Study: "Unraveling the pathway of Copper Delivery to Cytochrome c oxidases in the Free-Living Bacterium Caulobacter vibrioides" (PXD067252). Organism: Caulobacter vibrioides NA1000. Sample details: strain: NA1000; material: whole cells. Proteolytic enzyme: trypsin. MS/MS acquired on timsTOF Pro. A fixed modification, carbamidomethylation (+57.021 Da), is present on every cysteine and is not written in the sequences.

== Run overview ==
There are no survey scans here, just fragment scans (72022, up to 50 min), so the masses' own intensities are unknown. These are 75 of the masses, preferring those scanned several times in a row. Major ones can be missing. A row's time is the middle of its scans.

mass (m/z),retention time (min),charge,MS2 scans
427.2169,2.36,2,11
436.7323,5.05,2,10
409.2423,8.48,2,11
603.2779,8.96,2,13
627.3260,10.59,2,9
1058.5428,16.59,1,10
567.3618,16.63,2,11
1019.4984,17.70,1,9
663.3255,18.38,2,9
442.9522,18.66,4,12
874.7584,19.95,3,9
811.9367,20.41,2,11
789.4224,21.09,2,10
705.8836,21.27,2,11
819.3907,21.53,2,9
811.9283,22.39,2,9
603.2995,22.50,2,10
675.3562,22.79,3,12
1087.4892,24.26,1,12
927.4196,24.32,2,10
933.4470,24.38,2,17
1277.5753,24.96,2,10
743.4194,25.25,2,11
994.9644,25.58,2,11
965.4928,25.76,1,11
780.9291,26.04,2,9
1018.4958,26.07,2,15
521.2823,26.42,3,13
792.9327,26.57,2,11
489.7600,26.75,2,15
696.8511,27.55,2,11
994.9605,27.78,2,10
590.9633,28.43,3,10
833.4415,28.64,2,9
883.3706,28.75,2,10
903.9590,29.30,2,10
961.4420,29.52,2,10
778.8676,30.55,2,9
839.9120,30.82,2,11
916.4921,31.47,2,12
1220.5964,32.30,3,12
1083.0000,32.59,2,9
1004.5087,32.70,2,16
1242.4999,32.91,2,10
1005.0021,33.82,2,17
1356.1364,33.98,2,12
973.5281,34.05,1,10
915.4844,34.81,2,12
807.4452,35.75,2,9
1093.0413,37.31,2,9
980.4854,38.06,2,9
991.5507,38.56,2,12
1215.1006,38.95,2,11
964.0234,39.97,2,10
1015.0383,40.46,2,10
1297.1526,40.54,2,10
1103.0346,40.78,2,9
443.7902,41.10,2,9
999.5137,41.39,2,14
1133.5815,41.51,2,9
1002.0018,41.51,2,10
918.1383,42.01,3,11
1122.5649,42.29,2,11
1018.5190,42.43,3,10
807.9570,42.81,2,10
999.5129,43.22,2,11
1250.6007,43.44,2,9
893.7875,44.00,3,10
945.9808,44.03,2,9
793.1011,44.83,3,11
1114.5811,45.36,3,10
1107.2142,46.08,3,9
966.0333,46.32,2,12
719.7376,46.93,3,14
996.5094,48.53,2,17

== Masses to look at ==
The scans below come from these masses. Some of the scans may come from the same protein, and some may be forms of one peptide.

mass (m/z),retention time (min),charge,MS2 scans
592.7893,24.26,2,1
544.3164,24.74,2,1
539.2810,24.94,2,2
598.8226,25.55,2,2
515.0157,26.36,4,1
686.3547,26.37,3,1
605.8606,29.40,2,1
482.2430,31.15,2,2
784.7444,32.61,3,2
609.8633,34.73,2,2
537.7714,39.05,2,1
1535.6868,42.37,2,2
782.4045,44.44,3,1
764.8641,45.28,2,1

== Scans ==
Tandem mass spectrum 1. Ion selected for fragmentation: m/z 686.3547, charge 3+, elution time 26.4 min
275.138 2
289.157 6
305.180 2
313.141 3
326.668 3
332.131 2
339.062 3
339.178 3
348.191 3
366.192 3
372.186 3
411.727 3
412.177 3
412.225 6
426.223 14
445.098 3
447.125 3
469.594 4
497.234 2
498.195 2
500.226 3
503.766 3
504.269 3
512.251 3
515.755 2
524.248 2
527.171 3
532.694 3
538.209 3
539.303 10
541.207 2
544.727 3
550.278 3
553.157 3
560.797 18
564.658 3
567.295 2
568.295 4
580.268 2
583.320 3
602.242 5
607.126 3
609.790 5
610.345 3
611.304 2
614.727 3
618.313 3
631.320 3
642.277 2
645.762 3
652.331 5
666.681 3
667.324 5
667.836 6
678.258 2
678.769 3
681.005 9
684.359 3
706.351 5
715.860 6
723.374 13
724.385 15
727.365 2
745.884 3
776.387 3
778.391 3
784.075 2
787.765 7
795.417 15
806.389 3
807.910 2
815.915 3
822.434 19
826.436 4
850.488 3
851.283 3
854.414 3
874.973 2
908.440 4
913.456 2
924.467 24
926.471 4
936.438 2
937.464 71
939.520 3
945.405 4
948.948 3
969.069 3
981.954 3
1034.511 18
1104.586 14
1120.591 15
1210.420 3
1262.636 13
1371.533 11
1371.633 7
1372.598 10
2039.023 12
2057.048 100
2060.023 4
Match: FRPNHAVDPVEANALHGGR
Chance of being right: 0.99
Not ruled out: -
Protein: CLC voltage-gated chloride channel (CCNA_02638, A0A0H3CCM1)
Ions assigned: y3 = 289.16; y4 = 426.22; y5 = 539.30; y6 = 610.35; y7 = 724.39; y8 = 795.42; y9 = 924.47; y11 = 1120.59; y11 2+ = 560.80; y12 2+ = 618.31; y13 2+ = 667.84; b5 = 652.33; b5 2+ = 326.67; b6 = 723.37; b7 = 822.43; b7 2+ = 411.73; b8 = 937.46; b9 = 1034.51; b10 2+ = 567.30; b11 = 1262.64; b12 2+ = 667.32; b17 2+ = 913.46; y8-NH3 = 778.39; y10-NH3 2+ = 503.77; y12-NH3 2+ = 609.79; b6-NH3 = 706.35; b15-NH3 2+ = 807.91; precursor = 2057.05; y10-NH3 2+ iso1 = 504.27

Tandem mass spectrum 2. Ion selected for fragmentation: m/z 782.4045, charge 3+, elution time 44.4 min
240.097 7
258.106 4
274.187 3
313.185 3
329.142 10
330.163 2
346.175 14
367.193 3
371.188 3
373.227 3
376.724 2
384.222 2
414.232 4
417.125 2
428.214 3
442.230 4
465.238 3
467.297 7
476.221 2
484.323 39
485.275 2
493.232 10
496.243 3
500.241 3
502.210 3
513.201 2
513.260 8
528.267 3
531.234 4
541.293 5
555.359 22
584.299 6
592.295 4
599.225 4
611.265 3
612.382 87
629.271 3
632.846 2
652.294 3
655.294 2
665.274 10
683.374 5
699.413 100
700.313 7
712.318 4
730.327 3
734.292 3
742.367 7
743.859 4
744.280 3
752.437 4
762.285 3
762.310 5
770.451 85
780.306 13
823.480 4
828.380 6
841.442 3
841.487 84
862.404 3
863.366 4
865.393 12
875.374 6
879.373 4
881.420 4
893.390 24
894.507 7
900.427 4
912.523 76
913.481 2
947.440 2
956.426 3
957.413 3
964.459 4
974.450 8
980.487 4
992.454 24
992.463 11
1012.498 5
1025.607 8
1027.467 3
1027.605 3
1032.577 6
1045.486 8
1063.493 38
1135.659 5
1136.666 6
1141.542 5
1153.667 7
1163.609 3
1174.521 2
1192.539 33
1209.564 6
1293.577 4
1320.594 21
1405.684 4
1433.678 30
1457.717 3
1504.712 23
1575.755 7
Match: YSLEGDDIVAEQIAAASGAPLVR
Chance of being right: 0.99
Not ruled out: -
Protein: Porphyromonas-type peptidyl-arginine deiminase (CCNA_00211, A0A0H3C5E1)
Ions assigned: y2 = 274.19; y4 = 484.32; y5 = 555.36; y6 = 612.38; y7 = 699.41; y8 = 770.45; y9 = 841.49; y10 = 912.52; y11 = 1025.61; y12 = 1153.67; b4 = 493.23; b6 = 665.27; b7 = 780.31; b8 = 893.39; b9 = 992.45; b10 = 1063.49; b11 = 1192.54; b12 = 1320.59; b13 = 1433.68; b14 = 1504.71; b15 = 1575.76; y4-NH3 = 467.30; y8-H2O = 752.44; y8-H2O 2+ = 376.72; y9-H2O = 823.48; y10-H2O = 894.51; y12-H2O = 1135.66; b3-H2O = 346.18; b7-H2O = 762.29; b8-H2O = 875.37; b9-H2O = 974.45; b10-H2O = 1045.49; b11-H2O = 1174.52; a8 = 865.39; a9 = 964.46; a13 = 1405.68; internal-EQ-H2O = 240.10; internal-EQ = 258.11; internal-QIA = 313.19; internal-AEQ = 329.14; internal-SLE = 330.16; internal-QIAA = 384.22; internal-EGDD = 417.13; internal-VAEQ = 428.21; internal-AEQI = 442.23; y12-H2O iso1 = 1136.67

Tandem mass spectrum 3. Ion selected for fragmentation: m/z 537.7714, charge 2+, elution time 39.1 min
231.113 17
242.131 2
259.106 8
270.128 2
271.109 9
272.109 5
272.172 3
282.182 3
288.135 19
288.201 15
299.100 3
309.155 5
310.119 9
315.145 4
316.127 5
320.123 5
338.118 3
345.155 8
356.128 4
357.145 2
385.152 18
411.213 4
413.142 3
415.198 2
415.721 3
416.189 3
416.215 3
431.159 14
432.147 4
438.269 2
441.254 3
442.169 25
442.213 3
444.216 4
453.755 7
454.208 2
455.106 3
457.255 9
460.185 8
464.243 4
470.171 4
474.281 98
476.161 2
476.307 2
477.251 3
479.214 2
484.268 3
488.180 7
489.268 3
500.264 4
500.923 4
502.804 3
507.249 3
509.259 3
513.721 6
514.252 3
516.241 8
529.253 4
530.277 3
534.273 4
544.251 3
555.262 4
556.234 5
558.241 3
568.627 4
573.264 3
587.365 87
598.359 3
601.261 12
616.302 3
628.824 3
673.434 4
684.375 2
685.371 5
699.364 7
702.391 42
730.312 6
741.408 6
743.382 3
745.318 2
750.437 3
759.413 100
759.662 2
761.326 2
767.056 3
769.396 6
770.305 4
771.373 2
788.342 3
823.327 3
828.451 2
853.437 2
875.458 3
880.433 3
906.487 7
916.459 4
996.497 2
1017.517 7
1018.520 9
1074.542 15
Match: GQ(-nh3)FGDIWLR
Chance of being right: 0.75
Not ruled out: -
Protein: Porphyromonas-type peptidyl-arginine deiminase (CCNA_00211, A0A0H3C5E1), if the peptide is right
Ions assigned: y2 = 288.20; y3 = 474.28; y4 = 587.37; y5 = 702.39; y6 = 759.41; y7 = 906.49; y8 = 1017.52; y8 2+ = 509.26; b3 = 316.13; b5 = 488.18; b6 = 601.26; y3-NH3 = 457.26; y5-H2O = 684.38; y5-NH3 = 685.37; y6-H2O = 741.41; b3-NH3 = 299.10; b4-NH3 = 356.13; b5-H2O = 470.17; b7-NH3 = 770.31; a3 = 288.14; a5 = 460.19; a6 = 573.26; precursor-NH3 2+ = 529.25; internal-Q(-nh3)F-CO = 231.11; internal-Q(-nh3)F = 259.11; internal-FGD = 320.12; internal-DIW = 415.20; y8 iso1 = 1018.52

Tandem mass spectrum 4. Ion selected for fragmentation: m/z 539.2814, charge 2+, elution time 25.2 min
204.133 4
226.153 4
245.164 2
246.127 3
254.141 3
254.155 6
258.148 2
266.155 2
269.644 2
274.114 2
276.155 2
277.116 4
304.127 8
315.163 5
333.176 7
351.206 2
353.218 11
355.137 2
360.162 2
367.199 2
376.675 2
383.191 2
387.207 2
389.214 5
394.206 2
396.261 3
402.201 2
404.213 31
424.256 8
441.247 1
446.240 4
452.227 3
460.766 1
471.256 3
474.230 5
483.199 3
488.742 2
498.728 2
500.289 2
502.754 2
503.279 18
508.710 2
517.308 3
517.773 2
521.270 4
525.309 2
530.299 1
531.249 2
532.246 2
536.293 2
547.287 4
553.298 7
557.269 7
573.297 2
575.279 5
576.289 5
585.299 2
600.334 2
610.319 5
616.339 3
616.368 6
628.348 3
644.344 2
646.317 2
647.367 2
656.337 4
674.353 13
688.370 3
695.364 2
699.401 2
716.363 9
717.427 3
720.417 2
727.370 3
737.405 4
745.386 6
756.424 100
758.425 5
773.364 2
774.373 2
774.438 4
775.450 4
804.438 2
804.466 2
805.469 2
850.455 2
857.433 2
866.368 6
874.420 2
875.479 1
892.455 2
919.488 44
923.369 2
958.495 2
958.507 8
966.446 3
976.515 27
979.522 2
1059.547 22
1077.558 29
Match: unknown

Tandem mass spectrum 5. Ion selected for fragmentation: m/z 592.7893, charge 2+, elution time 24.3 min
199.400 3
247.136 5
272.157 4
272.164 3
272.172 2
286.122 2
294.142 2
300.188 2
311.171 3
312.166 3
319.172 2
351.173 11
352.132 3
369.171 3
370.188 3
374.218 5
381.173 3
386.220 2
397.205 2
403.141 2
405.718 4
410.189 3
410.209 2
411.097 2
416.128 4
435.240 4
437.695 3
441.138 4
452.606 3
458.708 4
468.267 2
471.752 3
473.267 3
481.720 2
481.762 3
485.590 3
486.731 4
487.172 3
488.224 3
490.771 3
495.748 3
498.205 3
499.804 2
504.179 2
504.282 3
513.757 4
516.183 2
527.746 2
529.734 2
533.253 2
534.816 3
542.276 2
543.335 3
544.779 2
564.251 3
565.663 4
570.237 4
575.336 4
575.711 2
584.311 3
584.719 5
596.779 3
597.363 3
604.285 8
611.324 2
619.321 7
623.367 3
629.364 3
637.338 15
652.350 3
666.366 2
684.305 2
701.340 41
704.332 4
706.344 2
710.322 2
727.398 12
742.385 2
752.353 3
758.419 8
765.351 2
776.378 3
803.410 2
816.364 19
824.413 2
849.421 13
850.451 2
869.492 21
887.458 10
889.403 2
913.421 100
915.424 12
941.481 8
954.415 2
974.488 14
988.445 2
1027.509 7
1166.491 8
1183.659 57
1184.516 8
Match: TGLPDPAM(ox)NPR
Chance of being right: 0.99
Not ruled out: -
Protein: Probable transcriptional regulatory protein CCNA_03352 (CCNA_03352, B8H462)
Ions assigned: y2 = 272.17; y3 = 386.22; y4 = 533.25; y5 = 604.29; y6 = 701.34; y6 2+ = 351.17; y7 = 816.36; y9 2+ = 513.76; y10 2+ = 542.28; b3 = 272.16; b9 = 913.42; y6-NH3 = 684.31; y8-CH4SO = 849.42

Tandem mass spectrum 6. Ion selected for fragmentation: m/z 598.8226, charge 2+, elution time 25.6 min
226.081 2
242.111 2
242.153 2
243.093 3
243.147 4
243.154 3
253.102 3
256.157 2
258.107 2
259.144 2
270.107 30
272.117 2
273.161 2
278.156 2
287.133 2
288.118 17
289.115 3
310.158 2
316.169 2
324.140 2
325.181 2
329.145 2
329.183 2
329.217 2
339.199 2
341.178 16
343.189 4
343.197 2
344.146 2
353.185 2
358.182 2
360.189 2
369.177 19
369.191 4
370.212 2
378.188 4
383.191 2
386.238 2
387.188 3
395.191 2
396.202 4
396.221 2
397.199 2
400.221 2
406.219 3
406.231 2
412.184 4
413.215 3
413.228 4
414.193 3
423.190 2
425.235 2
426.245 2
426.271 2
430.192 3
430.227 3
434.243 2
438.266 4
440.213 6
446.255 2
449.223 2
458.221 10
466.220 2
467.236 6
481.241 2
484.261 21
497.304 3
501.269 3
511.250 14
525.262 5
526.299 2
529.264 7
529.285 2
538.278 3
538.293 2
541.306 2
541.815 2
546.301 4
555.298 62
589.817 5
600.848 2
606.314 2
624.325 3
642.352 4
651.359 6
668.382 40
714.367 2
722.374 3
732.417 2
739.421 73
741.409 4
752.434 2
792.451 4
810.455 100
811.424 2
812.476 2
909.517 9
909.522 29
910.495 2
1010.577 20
Match: DATVAALAAHTR
Chance of being right: 0.99
Not ruled out: -
Protein: CLC voltage-gated chloride channel (CCNA_02638, A0A0H3CCM1)
Ions assigned: y3 = 413.23; y4 = 484.26; y5 = 555.30; y6 = 668.38; y7 = 739.42; y7 2+ = 370.21; y8 = 810.46; y9 = 909.52; y10 = 1010.58; y11 2+ = 541.31; b3 = 288.12; b4 = 387.19; b5 = 458.22; b6 = 529.26; b7 = 642.35; y2-NH3 = 259.14; y3-NH3 = 396.20; y4-NH3 = 467.24; y5-NH3 = 538.28; y6-NH3 = 651.36; y8-H2O = 792.45; y9-H2O 2+ = 446.26; b3-H2O = 270.11; b4-H2O = 369.18; b5-H2O = 440.21; b6-H2O = 511.25; b7-H2O = 624.33; a5 = 430.23; precursor-H2O 2+ = 589.82; internal-ATVA = 343.20

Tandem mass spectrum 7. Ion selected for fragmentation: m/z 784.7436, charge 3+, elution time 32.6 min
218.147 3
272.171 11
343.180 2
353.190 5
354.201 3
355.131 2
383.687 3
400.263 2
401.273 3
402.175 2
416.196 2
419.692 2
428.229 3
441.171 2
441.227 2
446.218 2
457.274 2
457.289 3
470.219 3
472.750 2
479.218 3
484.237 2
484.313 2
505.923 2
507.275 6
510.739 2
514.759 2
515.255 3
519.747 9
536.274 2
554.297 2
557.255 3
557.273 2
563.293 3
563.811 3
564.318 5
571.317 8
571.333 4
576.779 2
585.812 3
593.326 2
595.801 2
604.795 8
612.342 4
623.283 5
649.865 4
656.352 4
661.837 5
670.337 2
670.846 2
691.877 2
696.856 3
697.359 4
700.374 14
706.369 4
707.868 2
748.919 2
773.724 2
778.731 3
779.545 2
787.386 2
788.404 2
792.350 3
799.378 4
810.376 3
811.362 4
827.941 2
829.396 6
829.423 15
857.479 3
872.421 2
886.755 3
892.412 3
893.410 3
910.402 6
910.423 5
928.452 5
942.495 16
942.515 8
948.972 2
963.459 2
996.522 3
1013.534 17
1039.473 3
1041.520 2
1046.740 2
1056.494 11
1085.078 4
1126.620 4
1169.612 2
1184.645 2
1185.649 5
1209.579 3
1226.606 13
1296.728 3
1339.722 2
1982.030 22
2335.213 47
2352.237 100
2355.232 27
Match: QGGKPGDSTVEIGLAIEENGKPR
Chance of being right: 0.65
Not ruled out: QGGKPGDSSIEIGLAIEENGKPR (confidence 0.35)
More than one sequence is compatible with the scan.
Protein: PDZ domain trypsin-like serine protease (CCNA_03396, A0A0H3CET4), if the peptide is right
Ions assigned for the first candidate: y2 = 272.17; y3 = 400.26; y4 = 457.29; y5 = 571.33; y6 = 700.37; y7 = 829.42; y8 = 942.50; y9 = 1013.53; y9 2+ = 507.28; y10 = 1126.62; y10 2+ = 563.81; y12 = 1296.73; y19 = 1982.03; b11 = 1056.49; b13 = 1226.61; b14 2+ = 670.34; y5-NH3 = 554.30; y9-NH3 = 996.52; b4-H2O = 353.19; b7-NH3 = 623.28; b9-H2O = 810.38; b9-NH3 = 811.36; b10-NH3 = 910.42; b11-NH3 = 1039.47; b11-H2O 2+ = 519.75; b12-NH3 2+ = 576.78; b13-NH3 = 1209.58; b13-H2O 2+ = 604.80; b14-NH3 2+ = 661.84; b15-H2O 2+ = 696.86; b15-NH3 2+ = 697.36; precursor-H2O 3+ = 778.73; internal-PGDSTV = 557.26

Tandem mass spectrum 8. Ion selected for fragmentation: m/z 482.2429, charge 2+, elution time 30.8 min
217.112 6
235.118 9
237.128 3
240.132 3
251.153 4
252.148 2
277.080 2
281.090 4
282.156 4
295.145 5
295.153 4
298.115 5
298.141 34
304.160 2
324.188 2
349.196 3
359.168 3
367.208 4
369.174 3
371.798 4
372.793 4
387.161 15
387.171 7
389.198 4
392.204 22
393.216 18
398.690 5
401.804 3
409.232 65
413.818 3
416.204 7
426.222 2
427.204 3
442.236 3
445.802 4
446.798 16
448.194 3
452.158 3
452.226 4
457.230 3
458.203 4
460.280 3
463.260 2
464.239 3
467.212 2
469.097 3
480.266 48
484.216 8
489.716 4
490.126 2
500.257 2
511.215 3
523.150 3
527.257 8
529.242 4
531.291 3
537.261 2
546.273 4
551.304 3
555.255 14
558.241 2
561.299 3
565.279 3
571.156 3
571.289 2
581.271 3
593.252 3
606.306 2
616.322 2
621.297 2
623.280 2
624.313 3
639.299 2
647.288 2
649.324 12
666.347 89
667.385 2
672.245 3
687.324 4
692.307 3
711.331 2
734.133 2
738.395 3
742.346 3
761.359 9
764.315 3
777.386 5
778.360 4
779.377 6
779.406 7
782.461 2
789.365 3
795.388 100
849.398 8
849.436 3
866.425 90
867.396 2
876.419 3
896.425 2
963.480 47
Match: PAEWAPHR
Chance of being right: 0.99
Not ruled out: -
Protein: Porphyromonas-type peptidyl-arginine deiminase (CCNA_00211, A0A0H3C5E1)
Ions assigned: y3 = 409.23; y4 = 480.27; y5 = 666.35; y6 = 795.39; y7 = 866.43; b3 = 298.14; b4 = 484.22; b5 = 555.26; b7 = 789.37; y2-NH3 = 295.15; y3-NH3 = 392.20; y5-NH3 = 649.32; y6-NH3 = 778.36; y7-NH3 = 849.40; a5 = 527.26; precursor = 963.48; internal-PH = 235.12; internal-AEWA = 458.20

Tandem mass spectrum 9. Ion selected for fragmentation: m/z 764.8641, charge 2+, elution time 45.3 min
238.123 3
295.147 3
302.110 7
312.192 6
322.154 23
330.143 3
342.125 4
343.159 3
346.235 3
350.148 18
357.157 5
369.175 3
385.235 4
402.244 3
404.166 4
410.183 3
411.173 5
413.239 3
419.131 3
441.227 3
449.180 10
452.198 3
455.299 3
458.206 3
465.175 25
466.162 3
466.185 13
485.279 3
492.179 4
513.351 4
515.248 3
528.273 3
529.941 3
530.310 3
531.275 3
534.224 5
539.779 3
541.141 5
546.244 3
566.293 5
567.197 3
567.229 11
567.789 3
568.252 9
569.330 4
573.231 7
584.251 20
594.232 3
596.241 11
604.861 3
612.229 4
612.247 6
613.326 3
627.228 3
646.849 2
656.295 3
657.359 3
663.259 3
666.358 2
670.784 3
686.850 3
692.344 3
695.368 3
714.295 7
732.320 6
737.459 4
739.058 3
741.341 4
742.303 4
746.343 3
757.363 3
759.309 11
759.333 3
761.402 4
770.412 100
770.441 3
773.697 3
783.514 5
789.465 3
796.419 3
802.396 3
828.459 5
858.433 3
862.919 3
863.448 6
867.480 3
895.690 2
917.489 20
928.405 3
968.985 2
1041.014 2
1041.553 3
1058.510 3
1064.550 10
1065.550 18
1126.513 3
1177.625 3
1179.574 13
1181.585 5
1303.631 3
Match: YWDFFPAAEGLGR
Chance of being right: 0.90
Not ruled out: -
Protein: DUF2855 domain-containing protein (CCNA_03186, A0A0H3CCH5)
Ions assigned: y4 = 402.24; y8 = 770.41; y9 = 917.49; y10 = 1064.55; y11 = 1179.57; b2 = 350.15; b3 = 465.18; b4 = 612.25; b5 = 759.31; b4-H2O = 594.23; a2 = 322.15; a4 = 584.25; internal-PAAE = 369.18; internal-WDF = 449.18

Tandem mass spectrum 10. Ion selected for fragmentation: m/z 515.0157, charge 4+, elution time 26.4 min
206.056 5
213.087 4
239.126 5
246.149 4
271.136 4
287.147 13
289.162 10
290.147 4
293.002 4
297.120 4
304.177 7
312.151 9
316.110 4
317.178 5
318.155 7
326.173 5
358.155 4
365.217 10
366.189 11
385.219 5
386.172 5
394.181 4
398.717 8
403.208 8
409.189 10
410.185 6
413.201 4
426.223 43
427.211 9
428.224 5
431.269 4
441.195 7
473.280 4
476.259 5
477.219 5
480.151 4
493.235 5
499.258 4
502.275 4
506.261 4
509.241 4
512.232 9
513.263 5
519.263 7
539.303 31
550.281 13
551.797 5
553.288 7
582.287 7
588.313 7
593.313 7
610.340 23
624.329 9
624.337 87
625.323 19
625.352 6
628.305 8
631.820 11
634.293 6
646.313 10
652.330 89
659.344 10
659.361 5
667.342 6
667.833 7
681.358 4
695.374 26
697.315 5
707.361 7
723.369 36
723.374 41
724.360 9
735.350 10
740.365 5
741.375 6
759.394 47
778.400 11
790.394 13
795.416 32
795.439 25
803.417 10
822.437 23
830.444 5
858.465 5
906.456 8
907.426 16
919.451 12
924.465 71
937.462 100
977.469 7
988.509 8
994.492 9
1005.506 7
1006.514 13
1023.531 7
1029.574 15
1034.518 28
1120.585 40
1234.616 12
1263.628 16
Same neutral mass as scan 1, at another charge and at about the same time. Shared peaks include that scan's y3, y4, y5, y6, y8, y9, y11 and y13 2+.
Match: FRPNHAVDPVEANALHGGR
Chance of being right: 0.99
Not ruled out: -
Protein: CLC voltage-gated chloride channel (CCNA_02638, A0A0H3CCM1)
Ions assigned: y3 = 289.16; y4 = 426.22; y5 = 539.30; y6 = 610.34; y8 = 795.42; y9 = 924.47; y10 = 1023.53; y11 = 1120.59; y13 2+ = 667.83; b2 = 304.18; b5 = 652.33; b6 = 723.37; b7 = 822.44; b8 = 937.46; b9 = 1034.52; b11 2+ = 631.82; b12 2+ = 667.34; b13 2+ = 724.36; b18 3+ = 628.31; y4-NH3 = 409.19; y6-NH3 = 593.31; y7-NH3 = 707.36; y8-NH3 = 778.40; y9-H2O = 906.46; y9-NH3 = 907.43; y10-H2O = 1005.51; y10-NH3 = 1006.51; y11-H2O 2+ = 551.80; b2-NH3 = 287.15; b5-NH3 2+ = 318.16; b7-NH3 2+ = 403.21; b8-H2O = 919.45; b9-NH3 2+ = 509.24; a5 = 624.34; a6 = 695.37; internal-DP = 213.09; internal-PVE = 326.17; internal-DPVE = 441.20; internal-PVEANA = 582.29; internal-PNHAVD = 634.29

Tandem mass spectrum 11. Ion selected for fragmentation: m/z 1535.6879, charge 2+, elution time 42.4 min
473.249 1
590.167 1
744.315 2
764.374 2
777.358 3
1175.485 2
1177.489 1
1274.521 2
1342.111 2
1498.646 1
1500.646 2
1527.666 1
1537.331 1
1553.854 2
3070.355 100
Match: LLDMLDEDDDVQAVYSNEDISDEDLAK
Chance of being right: 0.60
Not ruled out: -
Protein: Probable transcriptional regulatory protein CCNA_03352 (CCNA_03352, B8H462), if the peptide is right
Ions assigned: y7 = 777.36; y13 = 1498.65; b4 = 473.25; b10 = 1175.49; b11 = 1274.52; precursor = 3070.36

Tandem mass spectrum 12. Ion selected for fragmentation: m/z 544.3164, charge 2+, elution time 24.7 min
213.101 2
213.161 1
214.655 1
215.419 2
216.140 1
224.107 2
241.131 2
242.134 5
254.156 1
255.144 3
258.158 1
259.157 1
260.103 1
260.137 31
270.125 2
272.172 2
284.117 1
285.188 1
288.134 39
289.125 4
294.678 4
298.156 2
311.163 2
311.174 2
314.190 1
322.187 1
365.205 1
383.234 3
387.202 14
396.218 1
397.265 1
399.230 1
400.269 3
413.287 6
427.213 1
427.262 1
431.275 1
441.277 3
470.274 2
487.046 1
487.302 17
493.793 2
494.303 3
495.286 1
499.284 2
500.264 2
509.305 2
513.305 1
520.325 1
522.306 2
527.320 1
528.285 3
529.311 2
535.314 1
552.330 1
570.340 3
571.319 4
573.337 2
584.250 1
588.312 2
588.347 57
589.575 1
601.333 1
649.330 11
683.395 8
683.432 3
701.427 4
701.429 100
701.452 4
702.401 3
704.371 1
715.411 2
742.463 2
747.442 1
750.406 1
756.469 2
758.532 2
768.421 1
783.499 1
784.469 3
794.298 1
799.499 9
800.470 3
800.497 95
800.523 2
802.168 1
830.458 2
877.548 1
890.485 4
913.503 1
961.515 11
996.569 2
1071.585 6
Match: TWVITSKPR
Chance of being right: 0.99
Not ruled out: -
Protein: PDZ domain trypsin-like serine protease (CCNA_03396, A0A0H3CET4)
Ions assigned: y2 = 272.17; y3 = 400.27; y4 = 487.30; y5 = 588.35; y5 2+ = 294.68; y6 = 701.43; y7 = 800.50; y8 2+ = 493.79; b2 = 288.13; b3 = 387.20; b5 = 601.33; y2-NH3 = 255.14; y4-NH3 = 470.27; y5-H2O = 570.34; y5-NH3 = 571.32; b2-H2O = 270.13; a2 = 260.14; a5 = 573.34; precursor-H2O 2+ = 535.31; internal-VI = 213.16

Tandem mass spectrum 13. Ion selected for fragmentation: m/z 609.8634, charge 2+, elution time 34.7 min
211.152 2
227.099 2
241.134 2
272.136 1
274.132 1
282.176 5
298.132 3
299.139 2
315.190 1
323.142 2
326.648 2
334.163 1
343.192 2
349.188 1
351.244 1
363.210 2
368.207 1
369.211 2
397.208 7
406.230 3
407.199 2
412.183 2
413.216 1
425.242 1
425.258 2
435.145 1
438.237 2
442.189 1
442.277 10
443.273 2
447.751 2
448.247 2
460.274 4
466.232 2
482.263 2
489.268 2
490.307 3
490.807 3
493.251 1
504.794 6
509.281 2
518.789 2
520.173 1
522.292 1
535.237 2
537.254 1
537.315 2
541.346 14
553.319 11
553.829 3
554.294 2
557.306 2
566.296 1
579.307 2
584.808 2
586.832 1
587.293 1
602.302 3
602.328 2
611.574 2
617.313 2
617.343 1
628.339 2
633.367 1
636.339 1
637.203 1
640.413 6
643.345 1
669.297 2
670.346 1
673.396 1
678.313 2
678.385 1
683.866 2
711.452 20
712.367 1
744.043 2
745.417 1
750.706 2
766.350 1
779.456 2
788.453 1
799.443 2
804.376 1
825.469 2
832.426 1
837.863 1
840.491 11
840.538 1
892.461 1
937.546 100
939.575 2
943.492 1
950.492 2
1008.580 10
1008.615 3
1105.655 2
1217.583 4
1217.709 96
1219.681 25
Match: IPAPEAVVPVAR
Chance of being right: 0.99
Not ruled out: -
Protein: PDZ domain trypsin-like serine protease (CCNA_03396, A0A0H3CET4)
Ions assigned: y4 = 442.28; y5 = 541.35; y6 = 640.41; y7 = 711.45; y8 = 840.49; y9 = 937.55; y10 = 1008.58; y10 2+ = 504.79; y11 2+ = 553.32; b6 = 579.31; b7 = 678.39; y9-H2O 2+ = 460.27; internal-PEAV = 397.21; internal-PAPEA = 466.23

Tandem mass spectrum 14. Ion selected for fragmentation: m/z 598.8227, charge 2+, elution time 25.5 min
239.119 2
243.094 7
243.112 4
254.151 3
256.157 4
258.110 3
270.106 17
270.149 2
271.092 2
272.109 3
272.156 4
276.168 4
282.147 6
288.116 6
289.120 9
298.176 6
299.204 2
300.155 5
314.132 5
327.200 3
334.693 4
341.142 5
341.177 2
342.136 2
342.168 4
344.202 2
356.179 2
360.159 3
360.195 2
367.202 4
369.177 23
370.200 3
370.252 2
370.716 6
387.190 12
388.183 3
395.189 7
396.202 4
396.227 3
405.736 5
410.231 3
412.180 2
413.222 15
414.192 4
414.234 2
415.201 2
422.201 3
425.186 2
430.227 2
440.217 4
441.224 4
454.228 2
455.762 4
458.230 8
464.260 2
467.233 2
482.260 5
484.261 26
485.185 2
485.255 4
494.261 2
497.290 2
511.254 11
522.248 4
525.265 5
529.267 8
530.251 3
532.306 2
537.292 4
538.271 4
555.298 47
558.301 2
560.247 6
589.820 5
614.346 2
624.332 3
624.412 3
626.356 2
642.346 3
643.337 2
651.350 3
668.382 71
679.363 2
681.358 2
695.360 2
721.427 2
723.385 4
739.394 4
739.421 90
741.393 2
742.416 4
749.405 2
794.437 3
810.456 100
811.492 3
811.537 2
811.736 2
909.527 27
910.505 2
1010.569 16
Same precursor as scan 6 and at about the same time. Shared peaks include that scan's y3, y4, y5, y6, y7, y8, y9 and y10.
Match: DATVAALAAHTR
Chance of being right: 0.99
Not ruled out: -
Protein: CLC voltage-gated chloride channel (CCNA_02638, A0A0H3CCM1)
Ions assigned: y2 = 276.17; y3 = 413.22; y4 = 484.26; y5 = 555.30; y6 = 668.38; y6 2+ = 334.69; y7 = 739.42; y8 = 810.46; y8 2+ = 405.74; y9 = 909.53; y10 = 1010.57; b3 = 288.12; b4 = 387.19; b5 = 458.23; b6 = 529.27; b7 = 642.35; y3-NH3 = 396.20; y4-NH3 = 467.23; y5-H2O = 537.29; y5-NH3 = 538.27; y6-NH3 = 651.35; y11-H2O 2+ = 532.31; b3-H2O = 270.11; b4-H2O = 369.18; b5-H2O = 440.22; b6-H2O = 511.25; b7-H2O = 624.33; b8-H2O = 695.36; a5 = 430.23; a7 = 614.35; precursor-H2O 2+ = 589.82; internal-AALA = 327.20

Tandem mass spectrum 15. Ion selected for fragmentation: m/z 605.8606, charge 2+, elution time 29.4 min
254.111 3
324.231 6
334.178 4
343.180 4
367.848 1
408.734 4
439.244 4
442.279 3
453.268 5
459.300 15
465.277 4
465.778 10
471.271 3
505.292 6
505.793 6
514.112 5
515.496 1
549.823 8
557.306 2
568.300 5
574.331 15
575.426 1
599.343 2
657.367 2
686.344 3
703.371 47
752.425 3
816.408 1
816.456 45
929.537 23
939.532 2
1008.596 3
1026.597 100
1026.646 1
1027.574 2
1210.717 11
Match: LAPLLEDGKVR
Chance of being right: 0.99
Not ruled out: -
Protein: PDZ domain trypsin-like serine protease (CCNA_03396, A0A0H3CET4)
Ions assigned: y4 = 459.30; y5 = 574.33; y6 = 703.37; y7 = 816.46; y7 2+ = 408.73; y8 = 929.54; y8 2+ = 465.28; y9 = 1026.60; b7 = 752.43; y4-NH3 = 442.28; y5-NH3 = 557.31; y6-NH3 = 686.34; y6-H2O 2+ = 343.18; y9-H2O = 1008.60; y9-NH3 2+ = 505.29; precursor = 1210.72; internal-PLL = 324.23; internal-PLLE = 453.27; internal-PLLED = 568.30; y9-NH3 2+ iso1 = 505.79

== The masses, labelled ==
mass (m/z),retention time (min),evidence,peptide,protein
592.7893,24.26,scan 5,TGLPDPAM(ox)NPR,CCNA_03352
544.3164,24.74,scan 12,TWVITSKPR,PDZ domain trypsin-like serine protease (A0A0H3CET4)
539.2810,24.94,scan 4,unknown,-
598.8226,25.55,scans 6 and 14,DATVAALAAHTR,CLC voltage-gated chloride channel (A0A0H3CCM1)
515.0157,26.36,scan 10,FRPNHAVDPVEANALHGGR,CLC voltage-gated chloride channel (A0A0H3CCM1)
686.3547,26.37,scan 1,FRPNHAVDPVEANALHGGR,CLC voltage-gated chloride channel (A0A0H3CCM1)
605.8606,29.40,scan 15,LAPLLEDGKVR,PDZ domain trypsin-like serine protease (A0A0H3CET4)
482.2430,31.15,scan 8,PAEWAPHR,Porphyromonas-type peptidyl-arginine deiminase (A0A0H3C5E1)
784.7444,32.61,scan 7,QGGKPGDSTVEIGLAIEENGKPR (uncertain),"PDZ domain trypsin-like serine protease (A0A0H3CET4), if the peptide is right"
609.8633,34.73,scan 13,IPAPEAVVPVAR,PDZ domain trypsin-like serine protease (A0A0H3CET4)
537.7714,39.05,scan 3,GQ(-nh3)FGDIWLR (uncertain),"Porphyromonas-type peptidyl-arginine deiminase (A0A0H3C5E1), if the peptide is right"
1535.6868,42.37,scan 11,LLDMLDEDDDVQAVYSNEDISDEDLAK (uncertain),"CCNA_03352, if the peptide is right"
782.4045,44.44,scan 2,YSLEGDDIVAEQIAAASGAPLVR,Porphyromonas-type peptidyl-arginine deiminase (A0A0H3C5E1)
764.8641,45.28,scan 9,YWDFFPAAEGLGR,DUF2855 domain-containing protein (A0A0H3CCH5)

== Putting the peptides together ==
- Scans 1, 6, 10 and 14: 2 peptides of CLC voltage-gated chloride channel (CCNA_02638, A0A0H3CCM1). These scans cover residues 128-146 and 545-556 of its 618 residues.
- Scans 2 and 8: 2 peptides of Porphyromonas-type peptidyl-arginine deiminase (CCNA_00211, A0A0H3C5E1). These scans cover residues 6-13 and 114-136 of its 335 residues. Scan 3 may belong here too.
- Scans 12, 13 and 15: 3 peptides of PDZ domain trypsin-like serine protease (CCNA_03396, A0A0H3CET4). These scans cover residues 37-47, 98-106 and 423-434 of its 574 residues. Scan 7 may belong here too.